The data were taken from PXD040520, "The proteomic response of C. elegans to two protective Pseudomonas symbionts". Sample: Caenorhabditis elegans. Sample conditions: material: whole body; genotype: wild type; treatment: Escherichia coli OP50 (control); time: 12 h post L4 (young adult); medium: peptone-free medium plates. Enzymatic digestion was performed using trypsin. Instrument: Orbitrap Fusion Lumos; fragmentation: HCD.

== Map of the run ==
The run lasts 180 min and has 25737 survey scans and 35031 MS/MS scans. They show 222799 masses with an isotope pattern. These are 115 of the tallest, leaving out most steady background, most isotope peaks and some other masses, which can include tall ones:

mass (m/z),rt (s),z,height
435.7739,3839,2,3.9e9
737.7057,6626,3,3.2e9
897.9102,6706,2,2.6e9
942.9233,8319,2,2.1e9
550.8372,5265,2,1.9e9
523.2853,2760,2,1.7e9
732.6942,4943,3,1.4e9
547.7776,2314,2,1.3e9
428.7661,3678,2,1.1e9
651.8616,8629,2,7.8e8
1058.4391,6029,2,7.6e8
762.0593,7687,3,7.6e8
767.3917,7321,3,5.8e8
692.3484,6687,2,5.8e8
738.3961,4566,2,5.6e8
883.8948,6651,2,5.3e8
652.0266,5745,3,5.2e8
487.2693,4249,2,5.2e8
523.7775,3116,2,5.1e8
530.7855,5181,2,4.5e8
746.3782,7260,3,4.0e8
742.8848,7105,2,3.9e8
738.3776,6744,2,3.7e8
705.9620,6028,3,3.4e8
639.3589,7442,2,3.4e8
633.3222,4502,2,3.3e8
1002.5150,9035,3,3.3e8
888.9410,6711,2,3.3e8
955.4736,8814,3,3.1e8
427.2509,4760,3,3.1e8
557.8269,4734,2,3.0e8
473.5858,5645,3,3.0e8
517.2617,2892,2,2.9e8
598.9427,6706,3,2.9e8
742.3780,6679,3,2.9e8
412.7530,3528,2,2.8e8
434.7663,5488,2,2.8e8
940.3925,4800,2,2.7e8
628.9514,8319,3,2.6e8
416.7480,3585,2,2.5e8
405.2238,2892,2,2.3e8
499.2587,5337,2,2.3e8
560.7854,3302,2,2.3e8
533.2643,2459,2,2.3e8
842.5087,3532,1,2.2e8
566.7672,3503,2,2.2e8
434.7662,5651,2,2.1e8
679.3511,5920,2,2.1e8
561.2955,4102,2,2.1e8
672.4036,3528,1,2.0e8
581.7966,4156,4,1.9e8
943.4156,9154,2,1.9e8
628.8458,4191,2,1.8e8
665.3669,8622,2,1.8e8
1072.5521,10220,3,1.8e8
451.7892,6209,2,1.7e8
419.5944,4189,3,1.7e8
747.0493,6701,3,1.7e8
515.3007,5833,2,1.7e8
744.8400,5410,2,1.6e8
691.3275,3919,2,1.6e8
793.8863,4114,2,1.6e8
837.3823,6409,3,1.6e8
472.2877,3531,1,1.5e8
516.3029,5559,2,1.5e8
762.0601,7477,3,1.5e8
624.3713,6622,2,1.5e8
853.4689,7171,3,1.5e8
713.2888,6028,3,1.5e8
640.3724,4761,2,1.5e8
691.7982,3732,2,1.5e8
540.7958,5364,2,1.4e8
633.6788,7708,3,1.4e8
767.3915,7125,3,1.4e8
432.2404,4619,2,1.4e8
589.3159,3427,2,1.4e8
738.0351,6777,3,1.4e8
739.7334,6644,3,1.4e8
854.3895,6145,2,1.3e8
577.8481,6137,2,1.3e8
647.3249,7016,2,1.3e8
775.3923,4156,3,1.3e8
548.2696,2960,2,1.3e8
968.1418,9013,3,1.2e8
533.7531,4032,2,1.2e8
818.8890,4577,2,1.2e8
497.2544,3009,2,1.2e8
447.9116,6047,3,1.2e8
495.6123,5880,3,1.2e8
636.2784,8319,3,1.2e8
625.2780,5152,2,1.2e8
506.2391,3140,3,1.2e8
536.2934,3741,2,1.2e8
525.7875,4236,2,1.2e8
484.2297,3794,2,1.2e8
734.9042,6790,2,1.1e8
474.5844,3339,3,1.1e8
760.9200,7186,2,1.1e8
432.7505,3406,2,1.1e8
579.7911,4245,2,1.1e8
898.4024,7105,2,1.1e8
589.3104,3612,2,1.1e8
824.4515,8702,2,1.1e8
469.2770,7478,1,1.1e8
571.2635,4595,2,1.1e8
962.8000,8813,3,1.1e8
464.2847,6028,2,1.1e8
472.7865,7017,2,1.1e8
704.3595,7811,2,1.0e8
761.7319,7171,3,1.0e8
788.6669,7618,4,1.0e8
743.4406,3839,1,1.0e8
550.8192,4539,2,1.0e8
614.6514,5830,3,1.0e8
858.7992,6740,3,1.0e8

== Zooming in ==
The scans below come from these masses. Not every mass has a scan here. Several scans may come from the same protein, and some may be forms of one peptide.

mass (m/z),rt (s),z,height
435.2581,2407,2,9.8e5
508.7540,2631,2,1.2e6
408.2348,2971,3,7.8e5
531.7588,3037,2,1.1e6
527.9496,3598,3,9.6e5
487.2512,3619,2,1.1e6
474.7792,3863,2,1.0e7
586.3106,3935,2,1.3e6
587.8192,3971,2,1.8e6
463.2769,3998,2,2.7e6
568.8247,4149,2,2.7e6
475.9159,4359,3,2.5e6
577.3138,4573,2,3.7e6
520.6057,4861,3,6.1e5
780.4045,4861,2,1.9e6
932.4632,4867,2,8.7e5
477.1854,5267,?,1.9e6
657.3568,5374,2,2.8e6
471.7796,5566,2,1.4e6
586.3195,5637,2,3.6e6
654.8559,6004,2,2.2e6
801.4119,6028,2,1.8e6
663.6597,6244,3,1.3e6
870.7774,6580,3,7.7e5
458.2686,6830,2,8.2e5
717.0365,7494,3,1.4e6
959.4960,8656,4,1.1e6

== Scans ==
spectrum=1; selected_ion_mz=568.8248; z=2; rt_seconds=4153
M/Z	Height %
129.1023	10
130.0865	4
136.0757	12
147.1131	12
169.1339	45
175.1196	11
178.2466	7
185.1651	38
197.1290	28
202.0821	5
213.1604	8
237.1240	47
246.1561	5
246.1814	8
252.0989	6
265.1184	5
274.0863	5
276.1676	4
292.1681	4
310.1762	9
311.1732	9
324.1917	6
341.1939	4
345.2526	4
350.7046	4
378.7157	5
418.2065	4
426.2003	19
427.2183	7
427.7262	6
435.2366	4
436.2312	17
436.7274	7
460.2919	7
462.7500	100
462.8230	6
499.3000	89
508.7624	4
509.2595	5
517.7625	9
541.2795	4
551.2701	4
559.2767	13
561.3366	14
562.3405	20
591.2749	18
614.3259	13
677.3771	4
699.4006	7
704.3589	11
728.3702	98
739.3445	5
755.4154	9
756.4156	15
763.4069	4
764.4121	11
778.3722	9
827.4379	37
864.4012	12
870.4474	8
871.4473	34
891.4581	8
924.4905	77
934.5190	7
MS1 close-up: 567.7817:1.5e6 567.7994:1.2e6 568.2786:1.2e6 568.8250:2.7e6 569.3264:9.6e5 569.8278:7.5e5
First choice: LVPVNDPNLR (99%)
Ions assigned: y1 = 175.1196, y4 = 499.3000, y5 = 614.3259, y6 = 728.3702, y7 = 827.4379, y8 = 924.4905, y8++ = 462.7500, b2 = 213.1604, a2 = 185.1651, int VP-CO = 169.1339, int VP = 197.1290, int PVN = 311.1732, int PVND = 426.2003

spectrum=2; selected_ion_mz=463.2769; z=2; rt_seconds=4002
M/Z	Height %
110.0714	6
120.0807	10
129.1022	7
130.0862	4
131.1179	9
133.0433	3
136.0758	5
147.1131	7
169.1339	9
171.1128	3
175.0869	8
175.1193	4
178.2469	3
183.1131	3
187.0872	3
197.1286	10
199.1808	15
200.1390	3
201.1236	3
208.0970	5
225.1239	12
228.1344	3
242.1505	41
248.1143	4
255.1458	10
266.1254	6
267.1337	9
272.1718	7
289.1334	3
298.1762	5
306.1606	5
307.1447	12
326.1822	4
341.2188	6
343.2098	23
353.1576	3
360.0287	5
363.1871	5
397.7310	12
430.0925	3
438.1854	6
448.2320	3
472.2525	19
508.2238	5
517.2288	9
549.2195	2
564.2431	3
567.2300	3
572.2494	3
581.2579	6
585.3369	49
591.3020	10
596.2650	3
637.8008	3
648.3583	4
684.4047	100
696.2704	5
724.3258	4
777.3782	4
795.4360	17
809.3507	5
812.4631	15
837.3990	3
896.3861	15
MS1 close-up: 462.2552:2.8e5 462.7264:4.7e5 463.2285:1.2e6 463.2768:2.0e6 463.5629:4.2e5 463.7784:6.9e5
First choice: IQVLEAPR (99%)
Ions assigned: y1 = 175.1193, y2 = 272.1718, y3 = 343.2098, y4 = 472.2525, y5 = 585.3369, y6 = 684.4047, y7 = 812.4631, b2 = 242.1505, b3 = 341.2188, y2-NH3 = 255.1458, y3-NH3 = 326.1822, y7-NH3 = 795.4360, y7-H2O++ = 397.7310, b2-NH3 = 225.1239, int QV-CO = 200.1390, int QV = 228.1344

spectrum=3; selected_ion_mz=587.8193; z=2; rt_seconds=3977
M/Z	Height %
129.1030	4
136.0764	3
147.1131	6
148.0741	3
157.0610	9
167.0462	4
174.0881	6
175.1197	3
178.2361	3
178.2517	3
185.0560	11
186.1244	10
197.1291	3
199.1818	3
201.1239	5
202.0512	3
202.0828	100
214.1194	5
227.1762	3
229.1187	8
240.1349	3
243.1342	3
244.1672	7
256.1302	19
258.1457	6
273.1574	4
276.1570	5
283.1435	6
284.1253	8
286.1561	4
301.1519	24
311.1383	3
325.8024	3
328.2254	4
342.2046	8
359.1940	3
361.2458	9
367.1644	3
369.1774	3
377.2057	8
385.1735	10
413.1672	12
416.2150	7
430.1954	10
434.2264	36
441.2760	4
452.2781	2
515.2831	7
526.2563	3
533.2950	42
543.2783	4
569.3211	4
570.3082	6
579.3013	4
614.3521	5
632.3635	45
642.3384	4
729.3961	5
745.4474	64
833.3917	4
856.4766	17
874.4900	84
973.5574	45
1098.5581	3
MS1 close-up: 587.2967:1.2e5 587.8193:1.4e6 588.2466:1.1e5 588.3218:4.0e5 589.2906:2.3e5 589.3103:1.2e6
First choice: SNVELVVGTEK (99%)
Ions assigned: y1 = 147.1131, y2 = 276.1570, y3 = 377.2057, y4 = 434.2264, y5 = 533.2950, y6 = 632.3635, y7 = 745.4474, y8 = 874.4900, y9 = 973.5574, b2 = 202.0828, b3 = 301.1519, b4 = 430.1954, b5 = 543.2783, y1-H2O = 129.1030, y2-H2O = 258.1457, y3-H2O = 359.1940, y4-H2O = 416.2150, y5-H2O = 515.2831, y6-H2O = 614.3521, y8-H2O = 856.4766, b2-NH3 = 185.0560, b3-H2O = 283.1435, b3-NH3 = 284.1253, b4-NH3 = 413.1672, b5-NH3 = 526.2563, a2 = 174.0881, a3 = 273.1574, int NV-CO = 186.1244, int VE-CO = 201.1239, int NV = 214.1194, int VE = 229.1187, int EL = 243.1342, int VEL = 342.2046

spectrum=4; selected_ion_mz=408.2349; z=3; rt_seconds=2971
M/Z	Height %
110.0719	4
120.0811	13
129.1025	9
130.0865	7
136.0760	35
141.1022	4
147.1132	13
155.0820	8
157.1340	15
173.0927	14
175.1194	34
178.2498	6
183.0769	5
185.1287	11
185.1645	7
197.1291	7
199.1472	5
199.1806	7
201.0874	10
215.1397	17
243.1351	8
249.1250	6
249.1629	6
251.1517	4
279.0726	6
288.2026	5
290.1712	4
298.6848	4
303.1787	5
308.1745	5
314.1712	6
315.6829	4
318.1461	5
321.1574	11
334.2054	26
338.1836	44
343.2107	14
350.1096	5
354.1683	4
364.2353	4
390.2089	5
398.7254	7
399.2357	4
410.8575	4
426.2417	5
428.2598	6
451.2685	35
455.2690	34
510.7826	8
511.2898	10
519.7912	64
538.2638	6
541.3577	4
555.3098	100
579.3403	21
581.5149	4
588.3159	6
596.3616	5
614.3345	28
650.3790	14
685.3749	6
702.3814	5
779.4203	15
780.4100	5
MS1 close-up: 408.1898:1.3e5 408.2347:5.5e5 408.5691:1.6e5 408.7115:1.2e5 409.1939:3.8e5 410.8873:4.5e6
First choice: IAEIEAPRPAR (99%)
Ions assigned: y1 = 175.1194, y3 = 343.2107, y5 = 596.3616, y5++ = 298.6848, y6++ = 334.2054, y7++ = 398.7254, y8++ = 455.2690, y9++ = 519.7912, y10++ = 555.3098, b2 = 185.1287, b3 = 314.1712, y5-NH3 = 579.3403, y5-NH3++ = 290.1712, y6-NH3 = 650.3790, y7-NH3 = 779.4203, y7-NH3++ = 390.2089, y9-H2O++ = 510.7826, a2 = 157.1340, int AE-CO = 173.0927, int AE-H2O = 183.0769, int AE = 201.0874, int EI-CO = 215.1397, int EI = 243.1351

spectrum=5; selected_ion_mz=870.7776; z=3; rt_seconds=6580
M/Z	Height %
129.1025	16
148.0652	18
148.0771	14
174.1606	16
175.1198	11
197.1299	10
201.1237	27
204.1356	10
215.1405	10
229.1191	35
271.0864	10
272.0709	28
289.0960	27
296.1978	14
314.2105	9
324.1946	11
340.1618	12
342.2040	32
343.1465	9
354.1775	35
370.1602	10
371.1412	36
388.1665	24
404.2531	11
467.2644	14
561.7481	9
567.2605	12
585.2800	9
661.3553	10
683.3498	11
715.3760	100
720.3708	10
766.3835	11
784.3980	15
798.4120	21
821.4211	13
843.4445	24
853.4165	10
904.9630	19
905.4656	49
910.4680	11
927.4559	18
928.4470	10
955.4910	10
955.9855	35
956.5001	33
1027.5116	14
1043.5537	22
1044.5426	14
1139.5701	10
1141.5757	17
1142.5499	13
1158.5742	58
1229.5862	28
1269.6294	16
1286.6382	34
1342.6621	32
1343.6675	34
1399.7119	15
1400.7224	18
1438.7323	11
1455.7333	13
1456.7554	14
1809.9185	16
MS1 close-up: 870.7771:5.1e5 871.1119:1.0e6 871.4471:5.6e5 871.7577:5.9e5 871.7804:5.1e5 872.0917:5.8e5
First choice: QC[+57.0215]VITVTPAGQILSDTQHQESLGK (99%)
Ions assigned: y2 = 204.1356, y4 = 404.2531, y6 = 661.3553, y7 = 798.4120, y10 = 1142.5499, y11 = 1229.5862, y12 = 1342.6621, y13 = 1455.7333, y17++ = 904.9630, y18++ = 955.4910, b2 = 289.0960, b3 = 388.1665, y1-H2O = 129.1025, y13-NH3 = 1438.7323, b2-H2O = 271.0864, b2-NH3 = 272.0709, b3-H2O = 370.1602, b3-NH3 = 371.1412, b5-NH3 = 585.2800, b6-H2O = 683.3498, b7-H2O = 784.3980, int VIT-H2O = 296.1978, int VIT = 314.2105, int PAGQ = 354.1775, int PAGQI = 467.2644, y12 iso1 = 1343.6675
Likely co-fragmented peptide: EVILQDSLQPQSLDR (2+), giving y1 = 175.1198, b2 = 229.1191, b3 = 342.2040, y6 = 715.3760, y9 = 1043.5537, y10 = 1158.5742, y11 = 1286.6382

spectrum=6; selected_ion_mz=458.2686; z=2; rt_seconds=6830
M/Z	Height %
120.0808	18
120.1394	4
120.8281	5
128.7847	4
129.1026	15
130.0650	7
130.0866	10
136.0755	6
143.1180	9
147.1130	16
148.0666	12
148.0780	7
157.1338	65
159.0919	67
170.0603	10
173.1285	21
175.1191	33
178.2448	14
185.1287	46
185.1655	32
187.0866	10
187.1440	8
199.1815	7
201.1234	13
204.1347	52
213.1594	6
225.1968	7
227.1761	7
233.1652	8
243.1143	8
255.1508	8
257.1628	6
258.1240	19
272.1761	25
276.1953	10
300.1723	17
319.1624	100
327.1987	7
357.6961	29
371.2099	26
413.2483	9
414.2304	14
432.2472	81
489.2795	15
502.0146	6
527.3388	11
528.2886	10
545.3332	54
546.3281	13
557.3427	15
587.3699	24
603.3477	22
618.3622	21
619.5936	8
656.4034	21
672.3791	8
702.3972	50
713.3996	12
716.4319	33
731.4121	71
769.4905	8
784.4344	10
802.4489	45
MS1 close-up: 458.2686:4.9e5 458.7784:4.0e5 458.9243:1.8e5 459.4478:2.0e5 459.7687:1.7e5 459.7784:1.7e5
First choice: IAWLLN[+0.9840]GK (99%)
Ions assigned: y1 = 147.1130, y2 = 204.1347, y3 = 319.1624, y4 = 432.2472, y5 = 545.3332, y6 = 731.4121, y7 = 802.4489, b2 = 185.1287, b3 = 371.2099, y1-H2O = 129.1026, y1-NH3 = 130.0866, y6-NH3++ = 357.6961, a2 = 157.1338, int LL-CO = 199.1815, int LL = 227.1761, int AW = 258.1240, int WL-CO = 272.1761, int WL = 300.1723, imm. W = 159.0919

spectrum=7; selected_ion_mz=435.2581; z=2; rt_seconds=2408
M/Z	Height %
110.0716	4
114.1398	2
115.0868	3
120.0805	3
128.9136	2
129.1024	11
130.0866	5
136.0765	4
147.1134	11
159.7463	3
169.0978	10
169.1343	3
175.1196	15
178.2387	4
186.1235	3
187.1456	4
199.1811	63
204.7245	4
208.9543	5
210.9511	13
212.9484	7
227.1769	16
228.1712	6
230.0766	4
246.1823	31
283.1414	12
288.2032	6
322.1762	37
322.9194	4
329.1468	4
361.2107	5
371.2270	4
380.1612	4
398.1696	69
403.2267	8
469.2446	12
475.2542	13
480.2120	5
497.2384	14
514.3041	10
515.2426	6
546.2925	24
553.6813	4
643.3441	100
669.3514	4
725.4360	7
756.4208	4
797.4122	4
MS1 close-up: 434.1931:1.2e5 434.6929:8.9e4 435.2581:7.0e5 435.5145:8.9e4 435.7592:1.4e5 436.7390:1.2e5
First choice: ILPANDVK (99%)
Ions assigned: y1 = 147.1134, y2 = 246.1823, y3 = 361.2107, y4 = 475.2542, y5 = 546.2925, y6 = 643.3441, y6++ = 322.1762, b2 = 227.1769, y1-H2O = 129.1024, y1-NH3 = 130.0866, y2-H2O = 228.1712, a2 = 199.1811, int PA = 169.0978, int ND = 230.0766, int PAN = 283.1414, int NDV = 329.1468, int PAND = 398.1696, int PANDV = 497.2384

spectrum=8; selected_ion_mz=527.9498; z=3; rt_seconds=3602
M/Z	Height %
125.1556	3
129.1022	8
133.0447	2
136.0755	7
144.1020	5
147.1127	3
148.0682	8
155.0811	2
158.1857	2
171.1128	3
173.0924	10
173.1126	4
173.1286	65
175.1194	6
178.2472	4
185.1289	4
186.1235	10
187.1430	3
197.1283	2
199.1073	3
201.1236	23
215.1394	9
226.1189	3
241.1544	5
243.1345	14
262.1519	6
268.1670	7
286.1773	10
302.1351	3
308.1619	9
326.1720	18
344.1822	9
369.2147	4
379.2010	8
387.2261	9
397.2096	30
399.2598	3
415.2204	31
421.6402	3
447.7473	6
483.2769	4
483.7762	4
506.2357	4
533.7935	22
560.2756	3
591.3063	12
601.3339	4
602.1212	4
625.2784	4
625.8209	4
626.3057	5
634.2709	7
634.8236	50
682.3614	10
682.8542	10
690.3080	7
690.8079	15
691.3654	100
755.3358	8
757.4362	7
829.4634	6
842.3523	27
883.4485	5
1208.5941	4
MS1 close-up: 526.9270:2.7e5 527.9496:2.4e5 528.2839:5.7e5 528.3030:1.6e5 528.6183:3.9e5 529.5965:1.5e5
First choice: SILSDTAHPESLRR (99%)
Ions assigned: y1 = 175.1194, y6 = 757.4362, y7++ = 447.7473, y9++ = 533.7935, y10++ = 591.3063, y11++ = 634.8236, y12++ = 691.3654, b2 = 201.1236, y11-H2O++ = 625.8209, y12-H2O++ = 682.3614, y12-NH3++ = 682.8542, a2 = 173.1286, int TA-H2O = 155.0811, int TA = 173.0924

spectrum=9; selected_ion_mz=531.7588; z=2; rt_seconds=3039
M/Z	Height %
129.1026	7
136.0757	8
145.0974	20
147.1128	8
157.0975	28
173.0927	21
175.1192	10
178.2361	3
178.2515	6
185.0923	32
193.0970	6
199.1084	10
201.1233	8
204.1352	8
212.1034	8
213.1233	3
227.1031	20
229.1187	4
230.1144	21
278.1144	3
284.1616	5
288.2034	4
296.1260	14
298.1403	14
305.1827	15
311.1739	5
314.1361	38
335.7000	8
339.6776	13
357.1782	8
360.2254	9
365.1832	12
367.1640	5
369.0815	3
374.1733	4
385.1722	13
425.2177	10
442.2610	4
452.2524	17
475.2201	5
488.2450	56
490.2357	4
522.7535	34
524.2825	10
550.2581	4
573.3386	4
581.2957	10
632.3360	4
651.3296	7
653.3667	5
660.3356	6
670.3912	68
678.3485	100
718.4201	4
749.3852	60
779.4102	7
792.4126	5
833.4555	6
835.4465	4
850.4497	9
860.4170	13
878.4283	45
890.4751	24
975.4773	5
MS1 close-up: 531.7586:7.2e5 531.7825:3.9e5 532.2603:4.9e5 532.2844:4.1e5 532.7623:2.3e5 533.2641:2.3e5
First choice: SPEAPEFTGK (99%)
Ions assigned: y1 = 147.1128, y2 = 204.1352, y3 = 305.1827, y4 = 452.2524, y5 = 581.2957, y6 = 678.3485, y6++ = 339.6776, y7 = 749.3852, y8 = 878.4283, y9 = 975.4773, y9++ = 488.2450, b2 = 185.0923, b3 = 314.1361, b4 = 385.1722, y1-H2O = 129.1026, y6-H2O = 660.3356, y8-H2O = 860.4170, b3-H2O = 296.1260, b4-H2O = 367.1640, a2 = 157.0975, a4 = 357.1782, parent-H2O++ = 522.7535, int PE-CO = 199.1084, int PE = 227.1031, int PEA = 298.1403, int PEF = 374.1733, int PEFT = 475.2201

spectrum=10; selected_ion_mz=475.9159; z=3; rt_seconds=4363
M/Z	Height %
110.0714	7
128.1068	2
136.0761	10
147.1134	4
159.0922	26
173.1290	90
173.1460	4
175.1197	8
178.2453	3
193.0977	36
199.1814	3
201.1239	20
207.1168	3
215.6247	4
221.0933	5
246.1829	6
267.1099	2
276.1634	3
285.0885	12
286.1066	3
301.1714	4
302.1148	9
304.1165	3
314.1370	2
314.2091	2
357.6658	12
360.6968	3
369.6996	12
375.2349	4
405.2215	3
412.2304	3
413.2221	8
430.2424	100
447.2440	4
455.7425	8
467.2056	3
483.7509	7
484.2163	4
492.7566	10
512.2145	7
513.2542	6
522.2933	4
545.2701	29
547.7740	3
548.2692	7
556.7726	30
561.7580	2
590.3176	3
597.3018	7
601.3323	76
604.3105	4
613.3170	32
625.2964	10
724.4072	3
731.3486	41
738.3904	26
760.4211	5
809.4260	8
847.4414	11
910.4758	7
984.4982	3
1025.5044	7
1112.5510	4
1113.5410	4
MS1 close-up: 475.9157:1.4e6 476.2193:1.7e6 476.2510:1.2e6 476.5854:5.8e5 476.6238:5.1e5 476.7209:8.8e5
Relative to scan 8, the neutral mass is about 156.10 Da lighter. The peaks in common include scan 8's b2 and y1. Shifted by that mass, divided by the ion's charge: that scan's y6 to 601.3323 (y5 here), y7++ to 369.6996 (y6++ here), y9++ to 455.7425 (y8++ here), y10++ to 513.2542 (y9++ here), y11++ to 556.7726 (y10++ here).
First choice: SILSDTAHPESLR (99%)
Ions assigned: y1 = 175.1197, y3 = 375.2349, y5 = 601.3323, y5++ = 301.1714, y6 = 738.3904, y6++ = 369.6996, y7 = 809.4260, y7++ = 405.2215, y8 = 910.4758, y8++ = 455.7425, y9 = 1025.5044, y9++ = 513.2542, y10 = 1112.5510, y10++ = 556.7726, y11++ = 613.3170, b2 = 201.1239, b3 = 314.2091, y6-H2O++ = 360.6968, y10-H2O++ = 547.7740, y11-H2O++ = 604.3105, a2 = 173.1290, int SDT-H2O = 286.1066, int SDT = 304.1165, int PES = 314.1370, imm. H = 110.0714

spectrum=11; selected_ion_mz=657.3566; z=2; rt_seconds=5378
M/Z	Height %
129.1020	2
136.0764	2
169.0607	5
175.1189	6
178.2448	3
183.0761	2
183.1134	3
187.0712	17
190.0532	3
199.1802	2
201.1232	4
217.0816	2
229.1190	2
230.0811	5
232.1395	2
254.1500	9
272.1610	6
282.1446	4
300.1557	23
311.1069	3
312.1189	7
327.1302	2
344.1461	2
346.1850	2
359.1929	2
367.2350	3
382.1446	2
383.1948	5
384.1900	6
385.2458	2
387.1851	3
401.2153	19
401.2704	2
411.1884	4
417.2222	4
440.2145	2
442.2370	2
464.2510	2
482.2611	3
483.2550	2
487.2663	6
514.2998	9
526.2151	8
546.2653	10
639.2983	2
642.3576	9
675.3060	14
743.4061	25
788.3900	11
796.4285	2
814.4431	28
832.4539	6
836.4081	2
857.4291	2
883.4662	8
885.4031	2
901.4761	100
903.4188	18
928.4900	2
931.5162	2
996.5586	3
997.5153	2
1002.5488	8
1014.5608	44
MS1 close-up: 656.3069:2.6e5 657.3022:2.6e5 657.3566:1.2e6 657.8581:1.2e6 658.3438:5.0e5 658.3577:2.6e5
First choice: EGIISATQLPER (99%)
Ions assigned: y1 = 175.1189, y3 = 401.2153, y4 = 514.2998, y5 = 642.3576, y6 = 743.4061, y7 = 814.4431, y8 = 901.4761, y9 = 1014.5608, b2 = 187.0712, b3 = 300.1557, y3-NH3 = 384.1900, y7-H2O = 796.4285, y8-H2O = 883.4662, y8-H2O++ = 442.2370, b2-H2O = 169.0607, b3-H2O = 282.1446, b5-H2O = 482.2611, a3 = 272.1610, int IS-H2O = 183.1134, int IS = 201.1232, int IISA = 385.2458

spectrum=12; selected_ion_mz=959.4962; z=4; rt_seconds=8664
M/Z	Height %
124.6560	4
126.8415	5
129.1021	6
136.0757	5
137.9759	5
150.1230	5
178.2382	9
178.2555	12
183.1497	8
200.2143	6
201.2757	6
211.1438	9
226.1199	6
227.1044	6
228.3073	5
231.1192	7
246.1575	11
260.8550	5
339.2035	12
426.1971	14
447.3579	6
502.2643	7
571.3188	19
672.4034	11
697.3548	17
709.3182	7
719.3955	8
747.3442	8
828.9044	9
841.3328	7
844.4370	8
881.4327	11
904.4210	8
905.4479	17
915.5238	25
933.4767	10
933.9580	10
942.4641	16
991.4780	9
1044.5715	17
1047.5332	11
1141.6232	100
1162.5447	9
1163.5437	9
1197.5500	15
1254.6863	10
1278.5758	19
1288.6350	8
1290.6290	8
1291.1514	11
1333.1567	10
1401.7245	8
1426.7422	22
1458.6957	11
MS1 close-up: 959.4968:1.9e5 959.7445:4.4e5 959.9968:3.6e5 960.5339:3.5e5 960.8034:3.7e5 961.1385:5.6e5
First choice: APGAEPEGPVYEKPSFVQPLQSVGDLPEGSVALLEAR with an M+1 precursor (90%)
Ions assigned: y2 = 246.1575, y6 = 672.4034, y9 = 915.5238, y10 = 1044.5715, y11 = 1141.6232, y11++ = 571.3188, y12 = 1254.6863, y14 = 1426.7422, b3 = 226.1199, b5 = 426.1971, b8 = 709.3182, b10 = 905.4479, b12 = 1197.5500, b16++ = 828.9044, b18++ = 942.4641, b20++ = 1047.5332, b25++ = 1290.6290, b18-NH3++ = 933.9580, int PL-CO = 183.1497, int PL = 211.1438, int EP = 227.1044, int QPL = 339.2035, imm. Y = 136.0757

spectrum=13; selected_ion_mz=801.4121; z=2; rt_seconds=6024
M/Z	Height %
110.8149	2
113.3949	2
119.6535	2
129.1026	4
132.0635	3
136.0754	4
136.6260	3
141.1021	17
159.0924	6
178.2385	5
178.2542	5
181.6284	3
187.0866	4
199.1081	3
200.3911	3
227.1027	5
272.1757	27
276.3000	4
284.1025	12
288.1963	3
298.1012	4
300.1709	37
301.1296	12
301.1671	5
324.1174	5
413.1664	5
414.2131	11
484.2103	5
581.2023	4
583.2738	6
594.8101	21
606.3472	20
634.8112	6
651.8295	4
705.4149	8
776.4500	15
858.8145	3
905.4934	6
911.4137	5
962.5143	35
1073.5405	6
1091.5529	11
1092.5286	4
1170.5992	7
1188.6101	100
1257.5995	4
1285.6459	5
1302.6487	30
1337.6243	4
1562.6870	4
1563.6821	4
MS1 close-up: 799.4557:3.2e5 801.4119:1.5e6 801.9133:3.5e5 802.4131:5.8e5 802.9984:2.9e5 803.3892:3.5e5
First choice: IWNPEGEAVSSATLK (99%)
Ions assigned: y6 = 606.3472, y7 = 705.4149, y8 = 776.4500, y9 = 905.4934, y10 = 962.5143, y11 = 1091.5529, y12 = 1188.6101, y12++ = 594.8101, y13 = 1302.6487, y13++ = 651.8295, b2 = 300.1709, b3 = 414.2131, y1-H2O = 129.1026, y11-H2O = 1073.5405, y12-H2O = 1170.5992, a2 = 272.1757, int PE-CO = 199.1081, int PE = 227.1027, int WN = 301.1296, int PEGE = 413.1664, int PEGEAV = 583.2738, imm. W = 159.0924

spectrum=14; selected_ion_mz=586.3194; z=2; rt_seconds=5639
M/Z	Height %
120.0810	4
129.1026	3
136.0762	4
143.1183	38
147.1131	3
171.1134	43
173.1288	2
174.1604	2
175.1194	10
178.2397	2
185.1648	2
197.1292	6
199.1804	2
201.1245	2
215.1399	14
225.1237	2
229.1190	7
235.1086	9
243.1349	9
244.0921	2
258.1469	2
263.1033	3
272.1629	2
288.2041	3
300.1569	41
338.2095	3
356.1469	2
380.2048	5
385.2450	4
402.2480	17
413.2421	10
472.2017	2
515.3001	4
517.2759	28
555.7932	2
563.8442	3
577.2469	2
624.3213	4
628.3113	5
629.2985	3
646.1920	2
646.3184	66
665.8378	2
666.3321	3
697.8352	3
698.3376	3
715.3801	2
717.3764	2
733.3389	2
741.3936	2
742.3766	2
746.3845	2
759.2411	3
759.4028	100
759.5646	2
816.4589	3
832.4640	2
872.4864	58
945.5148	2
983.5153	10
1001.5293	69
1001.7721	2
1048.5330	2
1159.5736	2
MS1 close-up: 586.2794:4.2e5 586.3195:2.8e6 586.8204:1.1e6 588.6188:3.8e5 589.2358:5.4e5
First choice: AVEILEDNLR (99%)
Ions assigned: y1 = 175.1194, y2 = 288.2041, y3 = 402.2480, y4 = 517.2759, y5 = 646.3184, y6 = 759.4028, y6++ = 380.2048, y7 = 872.4864, y8 = 1001.5293, b2 = 171.1134, b3 = 300.1569, b4 = 413.2421, y5-H2O = 628.3113, y6-H2O = 741.3936, y6-NH3 = 742.3766, y8-H2O = 983.5153, a2 = 143.1183, a3 = 272.1629, a4 = 385.2450, int VE-CO = 201.1245, int EI-CO = 215.1399, int EI-H2O = 225.1237, int VE = 229.1190, int EI = 243.1349

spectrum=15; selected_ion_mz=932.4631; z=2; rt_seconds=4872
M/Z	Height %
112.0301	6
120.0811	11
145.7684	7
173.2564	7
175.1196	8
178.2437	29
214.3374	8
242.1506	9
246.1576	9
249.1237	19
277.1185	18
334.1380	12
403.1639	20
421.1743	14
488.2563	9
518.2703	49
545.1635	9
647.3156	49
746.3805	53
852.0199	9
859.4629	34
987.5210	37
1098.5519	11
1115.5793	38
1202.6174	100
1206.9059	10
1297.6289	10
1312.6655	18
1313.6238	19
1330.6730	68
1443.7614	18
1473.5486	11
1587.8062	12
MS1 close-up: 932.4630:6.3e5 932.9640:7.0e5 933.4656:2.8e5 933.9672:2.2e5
First choice: FEGSLQSQQLVEGQSAR (99%)
Ions assigned: y1 = 175.1196, y2 = 246.1576, y5 = 518.2703, y6 = 647.3156, y7 = 746.3805, y8 = 859.4629, y9 = 987.5210, y10 = 1115.5793, y11 = 1202.6174, y12 = 1330.6730, y13 = 1443.7614, y15 = 1587.8062, b2 = 277.1185, b3 = 334.1380, b4 = 421.1743, y10-NH3 = 1098.5519, y12-H2O = 1312.6655, b4-H2O = 403.1639, a2 = 249.1237, int LQ = 242.1506, imm. F = 120.0811

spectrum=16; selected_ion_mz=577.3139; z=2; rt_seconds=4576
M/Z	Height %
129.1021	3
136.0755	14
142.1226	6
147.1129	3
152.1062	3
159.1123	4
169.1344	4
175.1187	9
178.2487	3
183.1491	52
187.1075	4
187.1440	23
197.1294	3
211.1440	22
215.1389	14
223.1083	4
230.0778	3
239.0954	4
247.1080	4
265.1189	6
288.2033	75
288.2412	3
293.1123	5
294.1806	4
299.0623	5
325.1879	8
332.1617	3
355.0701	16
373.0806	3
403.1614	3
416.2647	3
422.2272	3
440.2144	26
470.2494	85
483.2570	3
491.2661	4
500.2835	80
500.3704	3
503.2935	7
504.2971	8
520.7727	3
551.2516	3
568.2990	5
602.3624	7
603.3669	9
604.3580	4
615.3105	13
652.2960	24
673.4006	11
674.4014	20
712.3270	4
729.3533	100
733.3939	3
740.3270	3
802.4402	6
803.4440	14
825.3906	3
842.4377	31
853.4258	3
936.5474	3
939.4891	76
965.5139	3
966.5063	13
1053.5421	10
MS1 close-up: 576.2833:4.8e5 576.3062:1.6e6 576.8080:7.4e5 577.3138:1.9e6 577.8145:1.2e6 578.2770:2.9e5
First choice: LTPINDPDLR (99%)
Ions assigned: y1 = 175.1187, y2 = 288.2033, y4 = 500.2835, y5 = 615.3105, y6 = 729.3533, y7 = 842.4377, y8 = 939.4891, y8++ = 470.2494, y9++ = 520.7727, b2 = 215.1389, y4-NH3 = 483.2570, y6-NH3 = 712.3270, b2-H2O = 197.1294, b3-H2O = 294.1806, b7-H2O = 733.3939, a2 = 187.1440, int PI-CO = 183.1491, int PI = 211.1440, int ND = 230.0778, int PIN = 325.1879, int PIND = 440.2144, int PINDPD = 652.2960
Likely co-fragmented peptide: VSYEAVSLGAR (2+), giving b2 = 187.1075, y4 = 416.2647, y5 = 503.2935, y6 = 602.3624, y7 = 673.4006, y8 = 802.4402

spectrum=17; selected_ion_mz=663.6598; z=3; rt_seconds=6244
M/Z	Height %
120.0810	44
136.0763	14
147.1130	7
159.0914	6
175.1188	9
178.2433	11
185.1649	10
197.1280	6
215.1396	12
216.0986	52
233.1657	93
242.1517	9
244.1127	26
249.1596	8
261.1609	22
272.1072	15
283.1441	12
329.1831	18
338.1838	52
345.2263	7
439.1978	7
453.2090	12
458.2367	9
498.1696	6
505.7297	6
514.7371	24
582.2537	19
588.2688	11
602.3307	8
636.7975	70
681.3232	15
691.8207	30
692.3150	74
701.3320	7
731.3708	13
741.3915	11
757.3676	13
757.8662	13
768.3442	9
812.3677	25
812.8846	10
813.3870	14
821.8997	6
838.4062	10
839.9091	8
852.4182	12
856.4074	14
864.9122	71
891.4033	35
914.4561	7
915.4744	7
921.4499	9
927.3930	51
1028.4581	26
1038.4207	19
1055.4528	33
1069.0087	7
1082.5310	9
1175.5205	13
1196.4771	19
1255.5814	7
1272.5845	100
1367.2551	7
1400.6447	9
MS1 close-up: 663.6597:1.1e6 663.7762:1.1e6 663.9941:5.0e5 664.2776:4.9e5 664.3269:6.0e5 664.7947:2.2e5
First choice: FLSQIQPFHC[+57.0215]EQELGR (99%)
Ions assigned: y1 = 175.1188, y3 = 345.2263, y5 = 602.3307, y6 = 731.3708, y7 = 891.4033, y8 = 1028.4581, y8++ = 514.7371, y9 = 1175.5205, y9++ = 588.2688, y10 = 1272.5845, y10++ = 636.7975, y11 = 1400.6447, y12++ = 757.3676, y14++ = 864.9122, y15++ = 921.4499, b2 = 261.1609, y8-H2O++ = 505.7297, y11-H2O++ = 691.8207, y11-NH3++ = 692.3150, y13-NH3++ = 812.8846, y14-NH3++ = 856.4074, b4-H2O = 458.2367, a2 = 233.1657, int SQ = 216.0986, int QI = 242.1517, int LSQ = 329.1831, imm. F = 120.0810, y12++ iso1 = 757.8662, y13-NH3++ iso1 = 813.3870

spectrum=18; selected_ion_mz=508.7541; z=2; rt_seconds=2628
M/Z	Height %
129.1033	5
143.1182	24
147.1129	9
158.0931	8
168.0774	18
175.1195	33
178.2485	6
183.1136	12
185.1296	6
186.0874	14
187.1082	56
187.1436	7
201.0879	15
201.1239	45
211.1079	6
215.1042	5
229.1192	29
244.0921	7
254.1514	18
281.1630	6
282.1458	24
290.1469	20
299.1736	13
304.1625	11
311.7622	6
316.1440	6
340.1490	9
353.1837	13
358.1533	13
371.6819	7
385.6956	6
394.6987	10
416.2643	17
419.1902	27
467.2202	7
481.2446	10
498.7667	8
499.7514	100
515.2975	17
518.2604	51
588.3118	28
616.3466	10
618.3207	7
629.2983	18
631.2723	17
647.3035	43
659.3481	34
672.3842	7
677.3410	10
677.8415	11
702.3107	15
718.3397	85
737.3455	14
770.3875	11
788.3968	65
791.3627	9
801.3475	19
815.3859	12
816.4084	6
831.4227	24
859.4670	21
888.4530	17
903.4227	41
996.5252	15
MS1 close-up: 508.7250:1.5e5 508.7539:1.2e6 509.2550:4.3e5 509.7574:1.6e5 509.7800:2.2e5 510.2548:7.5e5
First choice: QGIAEVEDR (99%)
Ions assigned: y1 = 175.1195, y2 = 290.1469, y3 = 419.1902, y4 = 518.2604, y5 = 647.3035, y6 = 718.3397, y7 = 831.4227, y8 = 888.4530, b2 = 186.0874, b3 = 299.1736, y5-H2O = 629.2983, b2-H2O = 168.0774, b3-H2O = 281.1630, b3-NH3 = 282.1458, b4-NH3 = 353.1837, b5-H2O = 481.2446, a2 = 158.0931, parent-H2O++ = 499.7514, int IA = 185.1296, int AE = 201.0879, int EV-CO = 201.1239, int EV-H2O = 211.1079, int EV = 229.1192

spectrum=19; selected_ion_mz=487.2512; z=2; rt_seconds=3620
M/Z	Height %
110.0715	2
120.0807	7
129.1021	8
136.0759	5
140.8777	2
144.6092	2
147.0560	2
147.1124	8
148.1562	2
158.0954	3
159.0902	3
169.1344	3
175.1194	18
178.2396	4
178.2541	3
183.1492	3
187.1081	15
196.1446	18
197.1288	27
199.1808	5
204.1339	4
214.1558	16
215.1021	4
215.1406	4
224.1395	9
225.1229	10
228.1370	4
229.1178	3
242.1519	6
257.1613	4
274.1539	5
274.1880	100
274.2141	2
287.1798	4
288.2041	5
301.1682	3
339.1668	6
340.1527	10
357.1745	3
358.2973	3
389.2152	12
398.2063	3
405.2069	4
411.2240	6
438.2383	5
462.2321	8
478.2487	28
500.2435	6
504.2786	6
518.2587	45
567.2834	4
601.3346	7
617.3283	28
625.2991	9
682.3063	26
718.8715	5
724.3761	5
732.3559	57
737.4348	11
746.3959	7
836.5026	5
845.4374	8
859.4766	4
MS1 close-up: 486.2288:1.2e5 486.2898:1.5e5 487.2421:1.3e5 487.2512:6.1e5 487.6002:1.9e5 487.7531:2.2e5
First choice: QLDVEDVR (99%)
Ions assigned: y1 = 175.1194, y2 = 274.1880, y3 = 389.2152, y4 = 518.2587, y5 = 617.3283, y6 = 732.3559, y7 = 845.4374, b2 = 242.1519, b3 = 357.1745, y1-NH3 = 158.0954, y2-NH3 = 257.1613, y4-H2O = 500.2435, b2-H2O = 224.1395, b2-NH3 = 225.1229, b3-H2O = 339.1668, b3-NH3 = 340.1527, b4-H2O = 438.2383, b5-H2O = 567.2834, b6-H2O = 682.3063, a2 = 214.1558, parent-H2O++ = 478.2487, int DV-CO = 187.1081, int DV = 215.1021, int LD = 229.1178

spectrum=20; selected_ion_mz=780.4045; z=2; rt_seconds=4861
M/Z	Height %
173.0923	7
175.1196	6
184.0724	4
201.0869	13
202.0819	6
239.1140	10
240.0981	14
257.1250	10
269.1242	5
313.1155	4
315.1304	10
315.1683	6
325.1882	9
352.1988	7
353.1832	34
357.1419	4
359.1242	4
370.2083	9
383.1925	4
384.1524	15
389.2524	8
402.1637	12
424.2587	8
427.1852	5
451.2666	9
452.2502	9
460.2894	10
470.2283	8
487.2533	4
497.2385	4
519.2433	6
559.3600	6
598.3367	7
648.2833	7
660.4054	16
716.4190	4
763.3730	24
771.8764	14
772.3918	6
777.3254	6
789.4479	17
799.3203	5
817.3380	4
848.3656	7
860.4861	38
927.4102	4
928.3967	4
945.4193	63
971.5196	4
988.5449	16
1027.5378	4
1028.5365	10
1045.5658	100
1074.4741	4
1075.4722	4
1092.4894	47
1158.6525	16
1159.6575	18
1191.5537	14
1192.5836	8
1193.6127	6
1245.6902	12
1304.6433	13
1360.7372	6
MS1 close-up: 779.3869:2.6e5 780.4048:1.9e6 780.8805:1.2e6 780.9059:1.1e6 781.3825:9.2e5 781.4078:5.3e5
First choice: AENSLGQAETVATIR (99%)
Ions assigned: y1 = 175.1196, y3 = 389.2524, y4 = 460.2894, y5 = 559.3600, y6 = 660.4054, y7 = 789.4479, y8 = 860.4861, y9 = 988.5449, y10 = 1045.5658, y11 = 1158.6525, y12 = 1245.6902, b2 = 201.0869, b3 = 315.1304, b4 = 402.1637, y9-NH3 = 971.5196, y10-NH3 = 1028.5365, b4-H2O = 384.1524, b5-H2O = 497.2385, a2 = 173.0923, int NS-H2O = 184.0724, int NS = 202.0819, int NSL = 315.1683, y11 iso1 = 1159.6575
Likely co-fragmented peptide: QQLVFPAEENEEK (2+), giving b2 = 257.1250, b3 = 370.2083, y4 = 519.2433, y5 = 648.2833, y6 = 777.3254, y7 = 848.3656, y8 = 945.4193, y9 = 1092.4894, y10 = 1191.5537, y11 = 1304.6433

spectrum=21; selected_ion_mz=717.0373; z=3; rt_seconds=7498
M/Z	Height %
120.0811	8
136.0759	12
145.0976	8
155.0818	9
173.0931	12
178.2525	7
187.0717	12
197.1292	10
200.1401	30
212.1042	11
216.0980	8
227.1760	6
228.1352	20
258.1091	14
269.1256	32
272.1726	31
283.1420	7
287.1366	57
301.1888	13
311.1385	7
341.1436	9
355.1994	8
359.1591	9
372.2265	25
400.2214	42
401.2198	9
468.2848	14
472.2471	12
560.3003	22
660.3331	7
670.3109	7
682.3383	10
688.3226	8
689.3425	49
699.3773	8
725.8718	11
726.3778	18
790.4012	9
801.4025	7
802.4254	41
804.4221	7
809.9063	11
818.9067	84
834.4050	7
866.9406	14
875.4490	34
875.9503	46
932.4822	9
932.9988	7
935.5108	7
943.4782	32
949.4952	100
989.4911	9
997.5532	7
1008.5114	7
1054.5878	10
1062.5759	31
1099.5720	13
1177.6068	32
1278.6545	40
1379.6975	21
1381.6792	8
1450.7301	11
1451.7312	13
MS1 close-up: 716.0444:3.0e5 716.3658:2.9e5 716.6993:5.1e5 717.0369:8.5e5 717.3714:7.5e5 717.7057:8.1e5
First choice: ATNLIGEATTDIFLEC[+57.0215]KPR (99%)
Ions assigned: y2 = 272.1726, y4 = 560.3003, y5 = 689.3425, y6 = 802.4254, y7 = 949.4952, y8 = 1062.5759, y9 = 1177.6068, y10 = 1278.6545, y11 = 1379.6975, y12 = 1450.7301, y12++ = 725.8718, y13++ = 790.4012, y14++ = 818.9067, y15++ = 875.4490, b2 = 173.0931, b3 = 287.1366, b4 = 400.2214, b7 = 699.3773, y14-H2O++ = 809.9063, y15-NH3++ = 866.9406, b2-H2O = 155.0818, b3-H2O = 269.1256, b7-NH3 = 682.3383, a2 = 145.0976, a4 = 372.2265, int GE = 187.0717, int NL-CO = 200.1401, int TN = 216.0980, int LI = 227.1760, int NL = 228.1352, int GEA = 258.1091, int GEAT = 359.1591, imm. F = 120.0811, y12++ iso1 = 726.3778, y15++ iso1 = 875.9503, y12 iso1 = 1451.7312

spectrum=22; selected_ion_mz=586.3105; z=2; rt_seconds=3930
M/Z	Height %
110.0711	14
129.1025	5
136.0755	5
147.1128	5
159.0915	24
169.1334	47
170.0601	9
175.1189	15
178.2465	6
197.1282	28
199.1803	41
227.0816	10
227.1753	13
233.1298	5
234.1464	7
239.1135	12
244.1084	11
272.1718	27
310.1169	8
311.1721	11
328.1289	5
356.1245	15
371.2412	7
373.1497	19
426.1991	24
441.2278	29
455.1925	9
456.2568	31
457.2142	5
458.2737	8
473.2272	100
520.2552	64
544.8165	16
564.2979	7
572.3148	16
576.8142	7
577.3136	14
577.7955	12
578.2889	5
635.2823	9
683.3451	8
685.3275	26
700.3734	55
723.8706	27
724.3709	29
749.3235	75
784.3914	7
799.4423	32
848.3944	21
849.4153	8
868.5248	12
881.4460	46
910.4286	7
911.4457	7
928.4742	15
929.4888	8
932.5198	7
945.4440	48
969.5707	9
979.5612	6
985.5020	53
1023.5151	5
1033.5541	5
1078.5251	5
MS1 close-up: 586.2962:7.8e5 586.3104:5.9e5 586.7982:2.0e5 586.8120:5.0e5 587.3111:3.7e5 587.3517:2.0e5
First choice: LIPVNDPTM[+15.9949]R (99%)
Ions assigned: y1 = 175.1189, y4 = 520.2552, y5 = 635.2823, y6 = 749.3235, y7 = 848.3944, y8 = 945.4440, y8++ = 473.2272, b2 = 227.1753, y4-CH4SO = 456.2568, y6-CH4SO = 685.3275, y7-CH4SO = 784.3914, y8-CH4SO = 881.4460, y8-CH4SO++ = 441.2278, a2 = 199.1803, parent-NH3++ = 577.7955, int PVN = 311.1721, int PVND = 426.1991

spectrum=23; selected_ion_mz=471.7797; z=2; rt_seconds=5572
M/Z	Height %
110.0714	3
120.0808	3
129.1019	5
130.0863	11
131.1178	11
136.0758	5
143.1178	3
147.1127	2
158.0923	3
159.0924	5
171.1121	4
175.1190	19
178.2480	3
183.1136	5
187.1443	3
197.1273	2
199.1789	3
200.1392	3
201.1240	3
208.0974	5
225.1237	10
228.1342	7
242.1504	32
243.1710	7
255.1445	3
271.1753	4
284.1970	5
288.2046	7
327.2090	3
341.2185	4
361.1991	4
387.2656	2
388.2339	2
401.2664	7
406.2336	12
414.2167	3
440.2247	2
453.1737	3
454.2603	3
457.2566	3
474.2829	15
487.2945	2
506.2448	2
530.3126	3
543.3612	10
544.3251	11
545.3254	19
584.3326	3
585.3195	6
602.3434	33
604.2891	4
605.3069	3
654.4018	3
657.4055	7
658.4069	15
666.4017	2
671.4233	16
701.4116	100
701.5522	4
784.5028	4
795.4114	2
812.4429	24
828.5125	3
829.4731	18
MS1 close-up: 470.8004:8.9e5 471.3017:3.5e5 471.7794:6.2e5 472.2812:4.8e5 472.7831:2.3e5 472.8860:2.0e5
First choice: LQVQWIR (99%)
Ions assigned: y1 = 175.1190, y2 = 288.2046, y3 = 474.2829, y4 = 602.3434, y5 = 701.4116, y6 = 829.4731, b2 = 242.1504, b3 = 341.2185, y1-NH3 = 158.0923, y2-NH3 = 271.1753, y3-NH3 = 457.2566, y4-H2O = 584.3326, y4-NH3 = 585.3195, y6-NH3 = 812.4429, b2-NH3 = 225.1237, int QV-CO = 200.1392, int QV = 228.1342, int VQW = 414.2167, imm. W = 159.0924
Likely co-fragmented peptide: LGIIGVVNR (2+), giving b2 = 171.1121, b3 = 284.1970, y3 = 388.2339, y5 = 544.3251, y6 = 657.4055

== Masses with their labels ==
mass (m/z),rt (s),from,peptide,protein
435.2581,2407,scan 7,ILPANDVK,ketn-1
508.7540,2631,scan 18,QGIAEVEDR,ketn-1
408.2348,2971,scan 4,IAEIEAPRPAR,ketn-1
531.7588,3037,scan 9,SPEAPEFTGK,ketn-1
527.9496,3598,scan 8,SILSDTAHPESLRR,ketn-1
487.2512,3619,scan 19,QLDVEDVR,ketn-1
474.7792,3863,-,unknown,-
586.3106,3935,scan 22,LIPVNDPTM[+15.9949]R,ketn-1
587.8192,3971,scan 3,SNVELVVGTEK,ketn-1
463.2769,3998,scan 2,IQVLEAPR,ketn-1
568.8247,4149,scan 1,LVPVNDPNLR,ketn-1
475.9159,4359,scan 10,SILSDTAHPESLR,ketn-1
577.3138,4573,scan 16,LTPINDPDLR,ketn-1
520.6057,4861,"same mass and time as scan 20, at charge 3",AENSLGQAETVATIR,ketn-1
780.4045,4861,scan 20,AENSLGQAETVATIR,ketn-1
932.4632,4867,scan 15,FEGSLQSQQLVEGQSAR,ketn-1
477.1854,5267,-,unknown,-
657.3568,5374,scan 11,EGIISATQLPER,ketn-1
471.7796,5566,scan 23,LQVQWIR,ketn-1
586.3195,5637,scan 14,AVEILEDNLR,ketn-1
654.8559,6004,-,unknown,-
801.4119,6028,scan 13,IWNPEGEAVSSATLK,ketn-1
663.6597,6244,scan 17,FLSQIQPFHC[+57.0215]EQELGR,ketn-1
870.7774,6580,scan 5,QC[+57.0215]VITVTPAGQILSDTQHQESLGK,ketn-1
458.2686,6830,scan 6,IAWLLN[+0.9840]GK,ketn-1
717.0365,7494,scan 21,ATNLIGEATTDIFLEC[+57.0215]KPR,ketn-1
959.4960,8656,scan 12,APGAEPEGPVYEKPSFVQPLQSVGDLPEGSVALLEAR with an M+1 precursor,ketn-1

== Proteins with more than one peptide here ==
- Scans 1, 2, 3, 4, 5, 6, 7, 8, 9, 10, 11, 12, 13, 14, 15, 16, 17, 18, 19, 20, 21, 22 and 23: 23 peptides of Kettin homolog (ketn-1, V6CLP5). These scans cover residues 802-811, 939-955, 970-977, 1088-1097, 1170-1177, 1192-1207, 1352-1359, 1414-1424, 1448-1456, 1548-1571, 1673-1687, 1958-1971, 2071-2089, 2150-2159, 2370-2377, 2641-2687, 3082-3088, 3127-3141, 3424-3433, 3544-3555 and 3563-3573 of its 4963 residues.